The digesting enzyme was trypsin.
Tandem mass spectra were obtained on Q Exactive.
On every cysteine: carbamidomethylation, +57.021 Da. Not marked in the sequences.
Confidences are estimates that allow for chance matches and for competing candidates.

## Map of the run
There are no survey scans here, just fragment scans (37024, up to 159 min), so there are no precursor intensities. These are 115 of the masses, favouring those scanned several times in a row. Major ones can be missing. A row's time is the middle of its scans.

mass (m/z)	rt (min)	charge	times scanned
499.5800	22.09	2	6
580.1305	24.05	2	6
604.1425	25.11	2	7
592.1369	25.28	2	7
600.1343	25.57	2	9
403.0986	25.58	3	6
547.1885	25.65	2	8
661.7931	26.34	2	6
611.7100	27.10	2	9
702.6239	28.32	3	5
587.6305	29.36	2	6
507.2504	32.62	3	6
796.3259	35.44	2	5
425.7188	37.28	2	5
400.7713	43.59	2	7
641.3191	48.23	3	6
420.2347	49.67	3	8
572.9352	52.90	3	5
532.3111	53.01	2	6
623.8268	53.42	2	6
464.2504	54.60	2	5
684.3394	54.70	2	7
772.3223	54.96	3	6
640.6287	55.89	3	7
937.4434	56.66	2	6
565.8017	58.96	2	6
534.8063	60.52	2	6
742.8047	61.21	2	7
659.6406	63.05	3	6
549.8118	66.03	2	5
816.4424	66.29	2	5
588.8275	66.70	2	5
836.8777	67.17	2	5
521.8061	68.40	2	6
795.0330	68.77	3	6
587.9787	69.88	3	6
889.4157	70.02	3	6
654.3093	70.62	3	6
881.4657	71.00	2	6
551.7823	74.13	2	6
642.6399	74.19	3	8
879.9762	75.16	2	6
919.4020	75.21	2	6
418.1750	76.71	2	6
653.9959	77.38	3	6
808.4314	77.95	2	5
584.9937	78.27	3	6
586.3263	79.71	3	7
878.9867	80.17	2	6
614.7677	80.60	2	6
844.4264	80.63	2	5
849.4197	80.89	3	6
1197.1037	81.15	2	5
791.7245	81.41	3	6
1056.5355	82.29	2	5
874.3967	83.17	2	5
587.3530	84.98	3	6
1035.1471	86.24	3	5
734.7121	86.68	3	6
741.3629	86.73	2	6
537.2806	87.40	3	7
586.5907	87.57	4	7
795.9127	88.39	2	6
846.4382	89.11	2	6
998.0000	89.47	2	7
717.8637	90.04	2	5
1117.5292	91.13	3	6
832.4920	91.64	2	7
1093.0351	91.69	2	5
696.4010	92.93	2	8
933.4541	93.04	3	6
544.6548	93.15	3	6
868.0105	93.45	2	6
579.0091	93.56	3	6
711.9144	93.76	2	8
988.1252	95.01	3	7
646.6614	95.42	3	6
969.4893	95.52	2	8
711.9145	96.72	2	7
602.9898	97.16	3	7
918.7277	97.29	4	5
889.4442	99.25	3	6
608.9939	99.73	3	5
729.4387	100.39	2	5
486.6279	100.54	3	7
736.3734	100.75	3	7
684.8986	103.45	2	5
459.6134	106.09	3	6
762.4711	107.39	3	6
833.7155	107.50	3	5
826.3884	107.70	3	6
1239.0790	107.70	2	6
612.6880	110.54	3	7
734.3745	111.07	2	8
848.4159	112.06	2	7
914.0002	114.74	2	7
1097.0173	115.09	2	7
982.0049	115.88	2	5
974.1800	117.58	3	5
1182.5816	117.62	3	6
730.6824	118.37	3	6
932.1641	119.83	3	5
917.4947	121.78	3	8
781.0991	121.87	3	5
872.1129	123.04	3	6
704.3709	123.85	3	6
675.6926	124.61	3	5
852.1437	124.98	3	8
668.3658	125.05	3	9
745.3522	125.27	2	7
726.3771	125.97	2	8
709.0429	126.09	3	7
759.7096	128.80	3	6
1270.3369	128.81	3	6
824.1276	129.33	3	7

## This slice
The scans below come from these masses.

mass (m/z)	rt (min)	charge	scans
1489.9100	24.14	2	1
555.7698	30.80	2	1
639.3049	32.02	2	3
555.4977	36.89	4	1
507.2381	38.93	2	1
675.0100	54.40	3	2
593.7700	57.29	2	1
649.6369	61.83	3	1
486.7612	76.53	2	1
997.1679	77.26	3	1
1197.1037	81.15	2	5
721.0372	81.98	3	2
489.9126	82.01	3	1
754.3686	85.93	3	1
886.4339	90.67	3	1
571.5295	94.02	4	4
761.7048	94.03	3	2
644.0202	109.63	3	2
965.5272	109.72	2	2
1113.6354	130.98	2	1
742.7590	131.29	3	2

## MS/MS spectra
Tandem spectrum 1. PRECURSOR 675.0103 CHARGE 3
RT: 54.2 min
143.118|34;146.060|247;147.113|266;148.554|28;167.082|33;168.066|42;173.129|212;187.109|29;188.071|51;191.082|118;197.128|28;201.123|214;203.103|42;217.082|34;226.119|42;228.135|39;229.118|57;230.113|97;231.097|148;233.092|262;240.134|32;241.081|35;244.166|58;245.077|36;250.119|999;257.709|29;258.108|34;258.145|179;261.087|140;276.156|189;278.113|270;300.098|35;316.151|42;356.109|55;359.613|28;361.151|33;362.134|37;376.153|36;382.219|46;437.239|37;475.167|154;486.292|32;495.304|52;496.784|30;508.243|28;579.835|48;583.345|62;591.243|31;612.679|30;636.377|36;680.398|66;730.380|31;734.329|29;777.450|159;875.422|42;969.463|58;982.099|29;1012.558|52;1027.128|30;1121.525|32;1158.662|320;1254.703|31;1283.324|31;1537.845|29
Assignment: NYTEEDLPQRPPPPLEK
Confidence: 0.99
Peak assignments: 147.113 = y1, 201.123 = int DL-CO, 203.103 = int TE-CO, 217.082 = int ED-CO, 226.119 = int PQ, 229.118 = int DL, 231.097 = int TE, 245.077 = int ED, 250.119 = a2, 258.145 = y2-H2O, 261.087 = b2-NH3, 276.156 = y2, 278.113 = b2, 361.151 = b3-H2O, 362.134 = b3-NH3, 382.219 = int PQR, 437.239 = int PPLE, 475.167 = int TEED, 486.292 = y4, 495.304 = int LPQR, 579.835 = y10^2, 583.345 = y5, 636.377 = y11^2, 680.398 = y6, 777.450 = y7, 1158.662 = y10

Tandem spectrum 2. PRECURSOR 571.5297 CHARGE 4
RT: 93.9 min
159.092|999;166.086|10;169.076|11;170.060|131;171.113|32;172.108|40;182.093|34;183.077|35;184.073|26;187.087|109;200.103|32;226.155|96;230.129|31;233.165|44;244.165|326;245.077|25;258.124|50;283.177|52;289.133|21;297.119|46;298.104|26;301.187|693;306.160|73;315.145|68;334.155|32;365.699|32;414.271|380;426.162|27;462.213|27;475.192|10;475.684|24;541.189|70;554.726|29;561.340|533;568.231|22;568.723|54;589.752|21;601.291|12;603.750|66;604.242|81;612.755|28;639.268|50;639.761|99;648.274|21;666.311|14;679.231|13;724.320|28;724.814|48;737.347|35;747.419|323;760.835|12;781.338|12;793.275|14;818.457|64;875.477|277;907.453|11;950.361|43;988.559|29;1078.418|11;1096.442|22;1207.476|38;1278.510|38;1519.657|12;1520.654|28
Assignment: QADEDHDRWAALGAWFLGPK
Confidence: 0.99
Peak assignments: 159.092 = imm W, 171.113 = int LG, 172.108 = a2, 182.093 = b2-H2O, 183.077 = b2-NH3, 200.103 = b2, 226.155 = y2-H2O, 230.129 = int WA-CO, 244.165 = y2, 245.077 = int DE, 258.124 = int WA, 283.177 = y3-H2O, 297.119 = b3-H2O, 298.104 = b3-NH3, 301.187 = y3, 306.160 = int WF-CO, 315.145 = int GAW, 334.155 = int WF, 365.699 = y6-NH3^2, 414.271 = y4, 426.162 = b4-H2O, 462.213 = int GAWF, 475.192 = b8-H2O^2, 475.684 = b8-NH3^2, 541.189 = b5-H2O, 561.340 = y5, 568.231 = b9-H2O^2, 568.723 = b9-NH3^2, 603.750 = b10-H2O^2, 604.242 = b10-NH3^2, 612.755 = b10^2, 639.268 = b11-H2O^2, 639.761 = b11-NH3^2, 648.274 = b11^2, 679.231 = b6-NH3, 724.320 = b13-H2O^2, 724.814 = b13-NH3^2, 747.419 = y6, 793.275 = b7-H2O, 818.457 = y7, 875.477 = y8, 950.361 = b8-NH3, 988.559 = y9, 1207.476 = b10-NH3, 1278.510 = b11-NH3, 1519.657 = b14-NH3

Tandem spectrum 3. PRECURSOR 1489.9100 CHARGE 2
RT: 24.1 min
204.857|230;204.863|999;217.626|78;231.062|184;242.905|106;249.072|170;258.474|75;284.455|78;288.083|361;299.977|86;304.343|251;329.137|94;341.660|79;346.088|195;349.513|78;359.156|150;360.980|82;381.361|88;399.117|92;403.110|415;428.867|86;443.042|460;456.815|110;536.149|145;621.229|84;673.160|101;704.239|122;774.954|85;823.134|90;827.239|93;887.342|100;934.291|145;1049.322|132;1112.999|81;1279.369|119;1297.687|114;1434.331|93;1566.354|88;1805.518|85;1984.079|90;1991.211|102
Assignment: none found

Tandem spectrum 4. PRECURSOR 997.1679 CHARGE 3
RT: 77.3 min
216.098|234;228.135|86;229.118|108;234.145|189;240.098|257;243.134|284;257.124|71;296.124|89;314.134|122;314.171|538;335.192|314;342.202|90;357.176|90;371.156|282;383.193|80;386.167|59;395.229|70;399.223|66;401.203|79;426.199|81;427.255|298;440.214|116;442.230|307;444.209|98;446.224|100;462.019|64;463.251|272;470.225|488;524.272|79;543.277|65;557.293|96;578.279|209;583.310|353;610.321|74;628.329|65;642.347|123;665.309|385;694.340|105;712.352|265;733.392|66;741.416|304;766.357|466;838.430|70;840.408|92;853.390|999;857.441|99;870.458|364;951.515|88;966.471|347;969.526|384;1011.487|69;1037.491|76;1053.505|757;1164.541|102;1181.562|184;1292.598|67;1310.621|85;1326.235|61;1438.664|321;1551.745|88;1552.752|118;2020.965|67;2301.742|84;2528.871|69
Assignment: AIELSQVEVPSEGVIEQQSLSTSDQTSK
Confidence: 0.99
Peak assignments: 216.098 = int SQ, 228.135 = int QV, 229.118 = int VE, 234.145 = y2, 243.134 = int IE, 257.124 = int QQ, 296.124 = int PSE-H2O, 314.134 = int PSE, 314.171 = b3, 335.192 = y3, 342.202 = int VIE, 357.176 = int QVE, 371.156 = int PSEG, 386.167 = int EQQ, 399.223 = int EGVI, 427.255 = b4, 444.209 = int SQVE, 446.224 = y4-NH3, 463.251 = y4, 470.225 = int PSEGV, 578.279 = y5, 583.310 = int PSEGVI, 642.347 = b6, 665.309 = y6, 741.416 = b7, 766.357 = y7, 853.390 = y8, 870.458 = b8, 951.515 = b9-H2O, 966.471 = y9, 969.526 = b9, 1053.505 = y10, 1164.541 = y11-NH3, 1181.562 = y11, 1292.598 = y12-NH3, 1438.664 = y13, 1551.745 = y14, 1552.752 = y14 13C, 2020.965 = y19

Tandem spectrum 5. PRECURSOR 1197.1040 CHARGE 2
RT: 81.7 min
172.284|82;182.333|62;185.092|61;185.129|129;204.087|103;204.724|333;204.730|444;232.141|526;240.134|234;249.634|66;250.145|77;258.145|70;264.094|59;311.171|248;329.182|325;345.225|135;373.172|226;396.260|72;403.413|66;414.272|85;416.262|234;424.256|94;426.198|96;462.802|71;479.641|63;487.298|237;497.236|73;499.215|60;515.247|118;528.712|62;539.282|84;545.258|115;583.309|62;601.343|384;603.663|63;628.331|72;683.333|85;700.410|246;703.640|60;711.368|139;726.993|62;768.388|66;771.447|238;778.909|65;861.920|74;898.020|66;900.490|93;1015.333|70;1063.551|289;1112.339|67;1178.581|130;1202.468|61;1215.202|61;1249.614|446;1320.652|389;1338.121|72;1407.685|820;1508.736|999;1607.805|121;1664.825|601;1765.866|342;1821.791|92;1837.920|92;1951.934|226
Assignment: unidentified

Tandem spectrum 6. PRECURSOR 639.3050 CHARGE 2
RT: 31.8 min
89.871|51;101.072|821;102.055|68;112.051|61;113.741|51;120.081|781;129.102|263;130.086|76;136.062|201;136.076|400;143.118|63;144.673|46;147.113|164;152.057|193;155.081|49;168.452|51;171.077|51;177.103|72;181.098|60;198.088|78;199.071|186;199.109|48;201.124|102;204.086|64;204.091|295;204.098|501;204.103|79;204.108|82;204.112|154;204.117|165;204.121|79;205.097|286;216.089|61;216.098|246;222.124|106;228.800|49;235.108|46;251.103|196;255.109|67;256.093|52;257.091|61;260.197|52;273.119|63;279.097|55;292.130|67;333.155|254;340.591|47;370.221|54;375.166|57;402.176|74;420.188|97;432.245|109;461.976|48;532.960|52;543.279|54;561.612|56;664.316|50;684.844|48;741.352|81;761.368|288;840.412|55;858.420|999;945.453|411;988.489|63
Assignment: FGQSPPSTEAEK
Confidence: 0.99
Peak assignments: 101.072 = imm Q, 102.055 = imm E, 120.081 = imm F, 129.102 = y1-H2O, 130.086 = y1-NH3, 147.113 = y1, 177.103 = a2, 205.097 = b2, 255.109 = int GQS-H2O, 273.119 = int GQS, 333.155 = b3, 402.176 = b4-H2O, 420.188 = b4, 664.316 = y6, 761.368 = y7, 840.412 = y8-H2O, 858.420 = y8, 945.453 = y9

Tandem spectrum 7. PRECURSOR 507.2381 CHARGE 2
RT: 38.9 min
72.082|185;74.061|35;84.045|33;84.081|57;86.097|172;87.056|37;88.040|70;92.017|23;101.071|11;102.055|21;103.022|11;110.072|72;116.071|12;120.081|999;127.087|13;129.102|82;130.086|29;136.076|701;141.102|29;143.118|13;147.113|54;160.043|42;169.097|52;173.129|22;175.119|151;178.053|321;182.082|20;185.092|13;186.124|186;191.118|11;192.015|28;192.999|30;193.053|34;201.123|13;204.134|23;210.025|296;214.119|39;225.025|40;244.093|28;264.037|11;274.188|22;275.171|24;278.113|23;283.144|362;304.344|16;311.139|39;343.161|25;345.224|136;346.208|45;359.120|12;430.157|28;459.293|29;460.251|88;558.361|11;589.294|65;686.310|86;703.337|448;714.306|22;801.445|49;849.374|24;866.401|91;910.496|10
Assignment: FYNEDAVR
Confidence: 0.99
Peak assignments: 72.082 = imm V, 84.045 = imm E-H2O, 87.056 = imm N, 88.040 = imm D, 102.055 = imm E, 120.081 = imm F, 136.076 = imm Y, 175.119 = y1, 244.093 = int NE, 274.188 = y2, 278.113 = int YN, 283.144 = a2, 311.139 = b2, 345.224 = y3, 359.120 = int NED, 430.157 = int NEDA, 460.251 = y4, 589.294 = y5, 686.310 = y6-NH3, 703.337 = y6, 849.374 = y7-NH3, 866.401 = y7
Probably co-isolated: NVNEVIAAGK (2+), giving 147.113 = y1, 204.134 = y2, 214.119 = b2, 275.171 = y3, 346.208 = y4, 459.293 = y5, 558.361 = y6, 801.445 = y8

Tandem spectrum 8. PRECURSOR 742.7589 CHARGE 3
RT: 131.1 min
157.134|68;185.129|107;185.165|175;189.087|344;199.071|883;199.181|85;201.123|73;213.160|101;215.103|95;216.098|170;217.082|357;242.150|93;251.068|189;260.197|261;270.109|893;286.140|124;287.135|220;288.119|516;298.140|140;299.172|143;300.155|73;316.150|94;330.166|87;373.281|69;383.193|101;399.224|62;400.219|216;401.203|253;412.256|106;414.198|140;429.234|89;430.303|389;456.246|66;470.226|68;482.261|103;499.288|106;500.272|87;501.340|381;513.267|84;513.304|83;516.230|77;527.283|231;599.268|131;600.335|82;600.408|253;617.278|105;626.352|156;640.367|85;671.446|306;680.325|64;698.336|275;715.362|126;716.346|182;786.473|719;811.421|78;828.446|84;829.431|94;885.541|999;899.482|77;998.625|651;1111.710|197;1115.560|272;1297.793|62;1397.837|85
Assignment: DTALDTVITNALIVDAVAGIIK
Confidence: 0.99
Peak assignments: 157.134 = int AL-CO, 185.129 = int AL, 185.165 = int VI-CO, 189.087 = a2, 199.071 = b2-H2O, 201.123 = int TV, 213.160 = int VI, 215.103 = int VD, 216.098 = int TN, 217.082 = b2, 242.150 = int AVA, 260.197 = y2, 270.109 = b3-H2O, 286.140 = int VDA, 287.135 = int TNA, 288.119 = b3, 298.140 = int DTV-H2O, 299.172 = int NAL, 300.155 = int ALD, 316.150 = int DTV, 330.166 = int LDT, 373.281 = y3, 383.193 = b4-H2O, 399.224 = int IVDA, 400.219 = int ITNA, 401.203 = b4, 412.256 = int NALI, 429.234 = int LDTV, 430.303 = y4, 501.340 = y5, 516.230 = b5, 599.268 = b6-H2O, 600.408 = y6, 617.278 = b6, 671.446 = y7, 698.336 = b7-H2O, 716.346 = b7, 786.473 = y8, 811.421 = b8-H2O, 829.431 = b8, 885.541 = y9, 998.625 = y10, 1111.710 = y11, 1115.560 = b11, 1397.837 = y14

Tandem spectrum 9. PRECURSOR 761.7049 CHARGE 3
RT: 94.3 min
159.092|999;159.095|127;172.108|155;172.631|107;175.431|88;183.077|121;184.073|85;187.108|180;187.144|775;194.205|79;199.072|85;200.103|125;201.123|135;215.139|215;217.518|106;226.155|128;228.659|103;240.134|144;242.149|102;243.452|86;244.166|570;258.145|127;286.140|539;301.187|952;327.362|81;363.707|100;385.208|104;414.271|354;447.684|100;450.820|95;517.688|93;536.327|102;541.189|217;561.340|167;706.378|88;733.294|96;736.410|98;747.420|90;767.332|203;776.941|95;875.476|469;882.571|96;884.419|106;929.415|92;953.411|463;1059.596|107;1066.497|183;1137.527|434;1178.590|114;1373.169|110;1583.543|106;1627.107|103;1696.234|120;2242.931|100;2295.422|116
The same neutral mass as scan 2, at another charge and at about the same time. Recurring here: scan 2's b2, y2, y3, y4, y5, y6 and y8.
Assignment: QADEDHDRWAALGAWFLGPK
Confidence: 0.90
Peak assignments: 159.092 = imm W, 172.108 = a2, 183.077 = b2-NH3, 200.103 = b2, 226.155 = y2-H2O, 242.149 = int ALG, 244.166 = y2, 301.187 = y3, 414.271 = y4, 541.189 = b5-H2O, 561.340 = y5, 747.420 = y6, 875.476 = y8, 1059.596 = y10

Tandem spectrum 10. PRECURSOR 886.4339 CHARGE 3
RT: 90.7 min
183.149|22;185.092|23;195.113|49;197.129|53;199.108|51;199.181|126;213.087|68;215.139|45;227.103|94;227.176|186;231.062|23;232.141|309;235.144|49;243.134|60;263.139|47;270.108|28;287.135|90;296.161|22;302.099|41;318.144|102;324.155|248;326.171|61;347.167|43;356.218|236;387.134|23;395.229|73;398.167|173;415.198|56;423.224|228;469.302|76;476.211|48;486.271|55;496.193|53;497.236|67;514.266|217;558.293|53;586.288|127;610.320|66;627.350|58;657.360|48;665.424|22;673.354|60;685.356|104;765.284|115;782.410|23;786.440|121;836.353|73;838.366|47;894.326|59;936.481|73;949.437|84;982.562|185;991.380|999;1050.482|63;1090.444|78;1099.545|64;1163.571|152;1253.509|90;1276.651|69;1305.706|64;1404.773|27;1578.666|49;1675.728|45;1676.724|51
Assignment: ILELPGYPVPPEVYVPECEEDGR
Confidence: 0.99
Peak assignments: 195.113 = int PP, 197.129 = int PV, 199.108 = int PE-CO, 199.181 = a2, 215.139 = int LE-CO, 227.103 = int PE, 227.176 = b2, 232.141 = y2, 235.144 = int VY-CO, 243.134 = int LE, 263.139 = int VY, 302.099 = int EDG, 318.144 = int PGY, 324.155 = int PPE, 326.171 = int PEV, 347.167 = y3, 356.218 = b3, 387.134 = int PEC, 415.198 = int PGYP, 423.224 = int VPPE, 469.302 = b4, 476.211 = y4, 496.193 = y8^2, 514.266 = int PGYPV, 586.288 = int PPEVY, 685.356 = int PPEVYV, 765.284 = y6, 786.440 = b7, 838.366 = y14^2, 894.326 = y7, 982.562 = b9, 991.380 = y8, 1090.444 = y9, 1253.509 = y10, 1305.706 = b12, 1404.773 = b13, 1578.666 = y13, 1675.728 = y14, 1676.724 = y14 13C

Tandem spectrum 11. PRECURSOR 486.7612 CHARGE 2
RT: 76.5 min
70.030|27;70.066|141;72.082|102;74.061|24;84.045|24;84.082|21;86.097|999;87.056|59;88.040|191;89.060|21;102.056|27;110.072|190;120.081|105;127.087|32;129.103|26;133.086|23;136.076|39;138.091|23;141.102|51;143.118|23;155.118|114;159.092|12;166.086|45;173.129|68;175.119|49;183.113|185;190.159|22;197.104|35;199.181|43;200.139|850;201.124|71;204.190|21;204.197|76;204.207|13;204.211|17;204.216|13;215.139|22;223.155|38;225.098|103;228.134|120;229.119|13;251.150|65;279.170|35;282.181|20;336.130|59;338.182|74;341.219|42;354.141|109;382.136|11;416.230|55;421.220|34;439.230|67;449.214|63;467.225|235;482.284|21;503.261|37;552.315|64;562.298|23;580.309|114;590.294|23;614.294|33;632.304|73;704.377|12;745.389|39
Assignment: NLLESHIF
Confidence: 0.85
Peak assignments: 84.045 = imm E-H2O, 86.097 = imm L/I, 87.056 = a1, 102.056 = imm E, 110.072 = imm H, 120.081 = imm F, 166.086 = y1, 197.104 = int SH-CO, 200.139 = a2, 223.155 = int HI-CO, 225.098 = int SH, 228.134 = b2, 251.150 = int HI, 279.170 = y2, 336.130 = int ESH-H2O, 338.182 = int SHI, 341.219 = b3, 354.141 = int ESH, 416.230 = y3, 467.225 = int LESH, 503.261 = y4, 614.294 = y5-H2O, 632.304 = y5, 745.389 = y6

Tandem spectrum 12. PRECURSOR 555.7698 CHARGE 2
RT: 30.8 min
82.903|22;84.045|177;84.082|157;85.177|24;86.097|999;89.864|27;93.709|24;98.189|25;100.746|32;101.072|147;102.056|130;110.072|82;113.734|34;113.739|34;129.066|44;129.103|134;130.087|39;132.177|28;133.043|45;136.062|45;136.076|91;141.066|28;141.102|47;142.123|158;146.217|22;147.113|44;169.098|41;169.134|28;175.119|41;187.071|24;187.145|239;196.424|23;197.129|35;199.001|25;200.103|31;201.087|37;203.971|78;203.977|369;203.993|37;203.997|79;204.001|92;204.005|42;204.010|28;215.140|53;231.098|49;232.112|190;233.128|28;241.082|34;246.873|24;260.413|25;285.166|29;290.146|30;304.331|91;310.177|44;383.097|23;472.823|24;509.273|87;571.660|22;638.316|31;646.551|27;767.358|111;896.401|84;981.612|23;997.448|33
Assignment: ITEEEAQYK
Confidence: 0.98
Peak assignments: 84.045 = imm E-H2O, 84.082 = imm K-NH3, 86.097 = imm L/I, 101.072 = imm Q, 102.056 = imm E, 129.103 = y1-H2O, 130.087 = y1-NH3, 136.076 = imm Y, 147.113 = y1, 187.145 = a2, 197.129 = b2-H2O, 215.140 = b2, 310.177 = y2, 509.273 = y4, 638.316 = y5, 767.358 = y6, 896.401 = y7, 997.448 = y8

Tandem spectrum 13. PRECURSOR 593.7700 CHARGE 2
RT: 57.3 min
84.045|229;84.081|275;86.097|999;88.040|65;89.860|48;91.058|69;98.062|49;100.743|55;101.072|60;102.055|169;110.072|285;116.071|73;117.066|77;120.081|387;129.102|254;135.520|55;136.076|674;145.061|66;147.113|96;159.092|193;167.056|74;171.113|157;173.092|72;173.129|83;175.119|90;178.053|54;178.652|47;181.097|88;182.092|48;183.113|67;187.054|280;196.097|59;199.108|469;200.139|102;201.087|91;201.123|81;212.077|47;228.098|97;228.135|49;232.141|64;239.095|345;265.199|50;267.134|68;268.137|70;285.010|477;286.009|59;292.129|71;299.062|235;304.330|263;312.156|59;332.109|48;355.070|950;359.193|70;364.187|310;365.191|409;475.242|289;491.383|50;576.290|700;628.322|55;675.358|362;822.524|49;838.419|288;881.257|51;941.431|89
Assignment: STCYVTGWGR
Confidence: 0.99
Peak assignments: 136.076 = imm Y, 159.092 = imm W, 175.119 = y1, 232.141 = y2, 364.187 = int YVT, 475.242 = y4, 576.290 = y5, 675.358 = y6, 838.419 = y7

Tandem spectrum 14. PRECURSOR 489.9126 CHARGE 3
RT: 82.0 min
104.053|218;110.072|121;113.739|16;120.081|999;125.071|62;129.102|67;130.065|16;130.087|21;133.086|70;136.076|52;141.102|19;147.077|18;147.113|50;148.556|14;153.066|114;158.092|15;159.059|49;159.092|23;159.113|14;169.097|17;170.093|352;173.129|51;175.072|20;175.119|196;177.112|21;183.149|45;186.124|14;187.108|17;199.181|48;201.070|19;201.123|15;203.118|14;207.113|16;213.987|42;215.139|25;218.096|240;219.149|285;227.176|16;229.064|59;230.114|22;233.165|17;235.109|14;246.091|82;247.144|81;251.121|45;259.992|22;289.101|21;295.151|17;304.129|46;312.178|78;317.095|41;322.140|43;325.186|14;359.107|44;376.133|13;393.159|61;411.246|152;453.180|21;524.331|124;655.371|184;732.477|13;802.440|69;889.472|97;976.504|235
Assignment: NMFVSSFMLVHR
Confidence: 0.99
Peak assignments: 104.053 = imm M, 110.072 = imm H, 120.081 = imm F, 147.077 = int SS-CO, 158.092 = y1-NH3, 159.113 = int VS-CO, 169.097 = int VS-H2O, 175.072 = int SS, 175.119 = y1, 187.108 = int VS, 207.113 = int SF-CO, 218.096 = a2, 219.149 = int FV-CO, 229.064 = b2-NH3, 235.109 = int SF, 246.091 = b2, 247.144 = int FV, 295.151 = y2-NH3, 304.129 = int SSF-H2O, 312.178 = y2, 322.140 = int SSF, 376.133 = b3-NH3, 393.159 = b3, 411.246 = y3, 453.180 = int SSFM, 524.331 = y4, 655.371 = y5, 802.440 = y6, 889.472 = y7, 976.504 = y8

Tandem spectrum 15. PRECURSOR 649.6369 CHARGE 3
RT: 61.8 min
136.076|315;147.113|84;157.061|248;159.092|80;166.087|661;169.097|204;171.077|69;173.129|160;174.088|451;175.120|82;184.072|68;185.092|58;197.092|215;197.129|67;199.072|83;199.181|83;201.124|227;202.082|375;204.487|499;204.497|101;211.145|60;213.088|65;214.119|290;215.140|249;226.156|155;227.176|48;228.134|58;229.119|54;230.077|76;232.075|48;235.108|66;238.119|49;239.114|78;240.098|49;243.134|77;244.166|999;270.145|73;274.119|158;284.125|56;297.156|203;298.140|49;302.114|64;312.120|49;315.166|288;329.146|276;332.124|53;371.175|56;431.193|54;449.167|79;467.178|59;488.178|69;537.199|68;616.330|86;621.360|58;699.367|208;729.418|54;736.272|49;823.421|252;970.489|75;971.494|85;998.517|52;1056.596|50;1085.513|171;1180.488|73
Assignment: unknown

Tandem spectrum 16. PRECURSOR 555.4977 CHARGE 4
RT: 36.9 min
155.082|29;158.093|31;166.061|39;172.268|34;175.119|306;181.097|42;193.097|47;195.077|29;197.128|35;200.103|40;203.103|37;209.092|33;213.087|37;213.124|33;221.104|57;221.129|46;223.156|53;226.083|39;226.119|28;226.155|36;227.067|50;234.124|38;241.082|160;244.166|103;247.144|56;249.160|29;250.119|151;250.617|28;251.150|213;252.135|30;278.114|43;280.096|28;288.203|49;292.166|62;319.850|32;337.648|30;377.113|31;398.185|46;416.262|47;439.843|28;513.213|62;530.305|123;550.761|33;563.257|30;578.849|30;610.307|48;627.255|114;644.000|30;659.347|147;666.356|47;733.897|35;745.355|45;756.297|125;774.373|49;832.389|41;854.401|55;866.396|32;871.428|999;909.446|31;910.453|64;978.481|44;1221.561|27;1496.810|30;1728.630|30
Assignment: LHM[+15.9949]DNEEDGYKPDENQIR
Confidence: 0.99
Peak assignments: 158.093 = y1-NH3, 175.119 = y1, 213.087 = int PD, 223.156 = a2, 226.155 = int KP, 251.150 = b2, 288.203 = y2, 292.166 = int YK, 377.113 = int M[+15.9949]DN, 398.185 = b3, 416.262 = y3, 513.213 = b4, 530.305 = y4, 563.257 = b5-CH4SO, 610.307 = y10^2, 627.255 = b5, 659.347 = y5, 756.297 = b6, 774.373 = y6, 854.401 = y7-NH3, 871.428 = y7

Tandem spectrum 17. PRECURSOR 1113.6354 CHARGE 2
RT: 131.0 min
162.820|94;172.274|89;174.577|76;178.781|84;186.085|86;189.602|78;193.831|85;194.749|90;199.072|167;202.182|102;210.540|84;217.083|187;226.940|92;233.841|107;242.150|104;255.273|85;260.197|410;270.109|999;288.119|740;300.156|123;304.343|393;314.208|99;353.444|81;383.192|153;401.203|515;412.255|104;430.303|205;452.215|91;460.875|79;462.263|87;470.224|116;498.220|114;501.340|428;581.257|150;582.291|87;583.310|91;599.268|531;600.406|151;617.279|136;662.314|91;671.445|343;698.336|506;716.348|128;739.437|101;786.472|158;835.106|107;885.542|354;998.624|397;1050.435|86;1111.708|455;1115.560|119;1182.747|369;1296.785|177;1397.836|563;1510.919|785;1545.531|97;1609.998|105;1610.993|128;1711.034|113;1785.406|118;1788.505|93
The same neutral mass as scan 8, in a different charge state and at about the same time. The peaks in common include scan 8's y5, y6, y7, y8, y9, y10, y11 and y14.
Assignment: DTALDTVITNALIVDAVAGIIK
Confidence: 0.99
Peak assignments: 199.072 = b2-H2O, 217.083 = b2, 242.150 = int AVA, 260.197 = y2, 270.109 = b3-H2O, 288.119 = b3, 300.156 = int ALD, 314.208 = int TVI, 383.192 = b4-H2O, 401.203 = b4, 412.255 = int NALI, 430.303 = y4, 498.220 = b5-H2O, 501.340 = y5, 599.268 = b6-H2O, 600.406 = y6, 617.279 = b6, 671.445 = y7, 698.336 = b7-H2O, 716.348 = b7, 786.472 = y8, 885.542 = y9, 998.624 = y10, 1111.708 = y11, 1115.560 = b11, 1182.747 = y12, 1296.785 = y13, 1397.836 = y14, 1510.919 = y15, 1609.998 = y16, 1610.993 = y16 13C, 1711.034 = y17

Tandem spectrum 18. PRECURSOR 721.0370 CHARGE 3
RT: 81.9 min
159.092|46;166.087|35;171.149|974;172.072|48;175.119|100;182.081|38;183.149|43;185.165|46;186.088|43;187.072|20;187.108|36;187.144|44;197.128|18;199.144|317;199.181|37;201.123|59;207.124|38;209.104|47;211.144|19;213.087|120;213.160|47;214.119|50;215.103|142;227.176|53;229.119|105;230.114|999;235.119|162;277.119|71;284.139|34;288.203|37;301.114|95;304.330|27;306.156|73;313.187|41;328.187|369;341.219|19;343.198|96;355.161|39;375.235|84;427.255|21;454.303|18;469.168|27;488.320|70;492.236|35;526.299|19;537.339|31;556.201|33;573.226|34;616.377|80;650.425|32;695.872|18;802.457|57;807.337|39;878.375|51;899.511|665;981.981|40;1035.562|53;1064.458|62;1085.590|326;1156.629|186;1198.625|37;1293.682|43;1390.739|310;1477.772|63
Assignment: VVNGENASPHAWPWQISLR
Confidence: 0.99
Peak assignments: 159.092 = imm W, 171.149 = a2, 172.072 = int NG, 175.119 = y1, 186.088 = int NA, 187.072 = int GE, 199.144 = b2, 201.123 = int IS, 207.124 = int PH-CO, 209.104 = int HA, 214.119 = int VN, 235.119 = int PH, 284.139 = int WP, 288.203 = y2, 301.114 = int NGE, 306.156 = int PHA, 313.187 = b3, 375.235 = y3, 488.320 = y4, 492.236 = int PHAW, 616.377 = y5, 695.872 = y11^2, 802.457 = y6, 899.511 = y7, 981.981 = y17^2, 1085.590 = y8, 1156.629 = y9, 1293.682 = y10, 1390.739 = y11, 1477.772 = y12

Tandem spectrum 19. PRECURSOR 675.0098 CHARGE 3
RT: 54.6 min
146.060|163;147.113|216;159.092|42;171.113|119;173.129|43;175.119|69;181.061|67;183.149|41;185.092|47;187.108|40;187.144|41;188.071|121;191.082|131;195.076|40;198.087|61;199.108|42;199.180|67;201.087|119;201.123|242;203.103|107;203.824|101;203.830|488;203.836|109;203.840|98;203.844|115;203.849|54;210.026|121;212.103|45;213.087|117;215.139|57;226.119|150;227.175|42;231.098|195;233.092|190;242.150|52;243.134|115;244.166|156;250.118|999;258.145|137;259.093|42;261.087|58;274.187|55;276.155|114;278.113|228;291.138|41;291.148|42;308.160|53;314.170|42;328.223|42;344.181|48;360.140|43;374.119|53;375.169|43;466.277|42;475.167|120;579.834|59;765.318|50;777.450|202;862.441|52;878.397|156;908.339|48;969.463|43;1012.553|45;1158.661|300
Same precursor as scan 1 and at about the same time. Shared peaks include that scan's b2, y1, y2, y7, y10 and y10^2.
Assignment: NYTEEDLPQRPPPPLEK
Confidence: 0.90
Peak assignments: 147.113 = y1, 250.118 = a2, 258.145 = y2-H2O, 261.087 = b2-NH3, 276.155 = y2, 278.113 = b2, 360.140 = int TEE, 374.119 = int EED, 475.167 = int TEED, 579.834 = y10^2, 777.450 = y7, 1158.661 = y10

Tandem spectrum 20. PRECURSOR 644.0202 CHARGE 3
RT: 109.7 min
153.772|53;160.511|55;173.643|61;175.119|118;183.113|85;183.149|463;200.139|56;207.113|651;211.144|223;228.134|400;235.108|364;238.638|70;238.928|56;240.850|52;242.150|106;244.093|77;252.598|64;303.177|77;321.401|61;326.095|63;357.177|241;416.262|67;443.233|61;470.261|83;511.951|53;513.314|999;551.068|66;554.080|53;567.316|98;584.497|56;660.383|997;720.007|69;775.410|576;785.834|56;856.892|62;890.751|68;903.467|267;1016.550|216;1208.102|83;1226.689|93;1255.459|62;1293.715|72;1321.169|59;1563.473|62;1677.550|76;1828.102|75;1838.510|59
Assignment: SFINLEPILQDFPLQR
Confidence: 0.99
Peak assignments: 175.119 = y1, 183.149 = int PI-CO, 200.139 = int IN-CO, 207.113 = a2, 211.144 = int PI, 228.134 = int IN, 235.108 = b2, 242.150 = int LQ, 244.093 = int QD, 303.177 = y2, 357.177 = int NLE, 416.262 = y3, 443.233 = y7-H2O^2, 470.261 = int INLE, 513.314 = y4, 567.316 = int PILQD, 660.383 = y5, 775.410 = y6, 903.467 = y7, 1016.550 = y8, 1226.689 = y10

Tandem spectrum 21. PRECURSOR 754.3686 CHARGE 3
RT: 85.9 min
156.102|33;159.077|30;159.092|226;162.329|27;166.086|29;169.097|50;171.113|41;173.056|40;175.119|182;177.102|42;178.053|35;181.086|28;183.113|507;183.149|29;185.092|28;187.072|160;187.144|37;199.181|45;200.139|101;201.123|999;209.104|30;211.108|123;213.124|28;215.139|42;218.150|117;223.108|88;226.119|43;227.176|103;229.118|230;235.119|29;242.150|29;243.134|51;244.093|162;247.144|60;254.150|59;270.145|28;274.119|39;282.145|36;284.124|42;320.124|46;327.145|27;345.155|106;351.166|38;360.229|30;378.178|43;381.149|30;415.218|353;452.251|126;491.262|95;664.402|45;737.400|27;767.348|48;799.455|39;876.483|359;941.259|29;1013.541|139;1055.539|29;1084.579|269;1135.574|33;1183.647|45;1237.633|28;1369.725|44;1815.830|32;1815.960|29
Assignment: EVADGFDGTWVAHPDLVSFAK
Confidence: 0.99
Peak assignments: 159.077 = int GT, 159.092 = imm W, 171.113 = int VA, 173.056 = int DG, 183.113 = y3^2, 187.072 = int AD, 200.139 = y2-H2O, 201.123 = a2, 209.104 = int AH, 211.108 = b2-H2O, 218.150 = y2, 229.118 = b2, 235.119 = int HP, 244.093 = int ADG, 282.145 = b3-H2O, 320.124 = int DGF, 327.145 = int GTW-H2O, 345.155 = int GTW, 415.218 = int DLVS, 452.251 = y4, 664.402 = y6, 876.483 = y8, 1013.541 = y9, 1084.579 = y10, 1183.647 = y11, 1369.725 = y12

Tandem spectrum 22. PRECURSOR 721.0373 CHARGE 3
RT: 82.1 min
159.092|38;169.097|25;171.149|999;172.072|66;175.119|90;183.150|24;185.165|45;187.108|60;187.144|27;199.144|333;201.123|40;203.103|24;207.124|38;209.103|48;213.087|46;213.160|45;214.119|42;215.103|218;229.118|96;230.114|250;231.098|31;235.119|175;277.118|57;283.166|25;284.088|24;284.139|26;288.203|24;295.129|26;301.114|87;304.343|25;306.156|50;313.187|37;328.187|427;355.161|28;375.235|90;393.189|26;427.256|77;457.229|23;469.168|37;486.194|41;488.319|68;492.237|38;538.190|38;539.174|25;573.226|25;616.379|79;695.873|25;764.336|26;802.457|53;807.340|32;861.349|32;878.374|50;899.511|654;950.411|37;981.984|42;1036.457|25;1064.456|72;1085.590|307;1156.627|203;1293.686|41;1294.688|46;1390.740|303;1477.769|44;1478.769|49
Same precursor as scan 18 and at about the same time. Shared peaks include that scan's y7, y8, y9, y10, y11, y11^2, y12 and y17^2.
Assignment: VVNGENASPHAWPWQISLR
Confidence: 0.99
Peak assignments: 159.092 = imm W, 171.149 = a2, 172.072 = int NG, 175.119 = y1, 199.144 = b2, 201.123 = int IS, 207.124 = int PH-CO, 209.103 = int HA, 214.119 = int VN, 235.119 = int PH, 284.139 = int WP, 288.203 = y2, 301.114 = int NGE, 306.156 = int PHA, 313.187 = b3, 375.235 = y3, 393.189 = int ASPH, 488.319 = y4, 492.237 = int PHAW, 616.379 = y5, 695.873 = y11^2, 802.457 = y6, 899.511 = y7, 981.984 = y17^2, 1085.590 = y8, 1156.627 = y9, 1293.686 = y10, 1294.688 = y10 13C, 1390.740 = y11, 1477.769 = y12, 1478.769 = y12 13C

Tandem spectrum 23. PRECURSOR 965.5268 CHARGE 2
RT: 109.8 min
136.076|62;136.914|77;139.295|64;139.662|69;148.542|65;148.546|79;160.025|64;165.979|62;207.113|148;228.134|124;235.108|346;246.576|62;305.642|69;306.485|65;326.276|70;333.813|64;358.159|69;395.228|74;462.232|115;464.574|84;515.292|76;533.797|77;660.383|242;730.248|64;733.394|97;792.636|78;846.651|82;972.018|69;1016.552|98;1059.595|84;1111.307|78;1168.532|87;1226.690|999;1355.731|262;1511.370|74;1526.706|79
Same neutral mass as scan 20, at another charge and at about the same time. Recurring here: scan 20's b2, y5, y8 and y10.
Assignment: SFINLEPILQDFPLQR
Confidence: 0.90
Peak assignments: 207.113 = a2, 228.134 = int IN, 235.108 = b2, 462.232 = b4, 660.383 = y5, 1016.552 = y8, 1226.690 = y10, 1355.731 = y11

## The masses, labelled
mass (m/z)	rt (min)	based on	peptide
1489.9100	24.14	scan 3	unassigned
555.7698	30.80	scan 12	ITEEEAQYK
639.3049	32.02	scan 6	FGQSPPSTEAEK
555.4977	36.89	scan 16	LHM[+15.9949]DNEEDGYKPDENQIR
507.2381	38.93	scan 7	FYNEDAVR
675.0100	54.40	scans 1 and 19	NYTEEDLPQRPPPPLEK
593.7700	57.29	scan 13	STCYVTGWGR
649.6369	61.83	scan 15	unassigned
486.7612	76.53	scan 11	NLLESHIF
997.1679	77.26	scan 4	AIELSQVEVPSEGVIEQQSLSTSDQTSK
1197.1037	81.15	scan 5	unassigned
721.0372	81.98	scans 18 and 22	VVNGENASPHAWPWQISLR
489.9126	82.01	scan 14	NMFVSSFMLVHR
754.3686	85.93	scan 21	EVADGFDGTWVAHPDLVSFAK
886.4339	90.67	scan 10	ILELPGYPVPPEVYVPECEEDGR
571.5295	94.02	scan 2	QADEDHDRWAALGAWFLGPK
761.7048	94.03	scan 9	QADEDHDRWAALGAWFLGPK
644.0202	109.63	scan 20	SFINLEPILQDFPLQR
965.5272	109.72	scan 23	SFINLEPILQDFPLQR
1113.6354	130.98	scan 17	DTALDTVITNALIVDAVAGIIK
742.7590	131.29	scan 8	DTALDTVITNALIVDAVAGIIK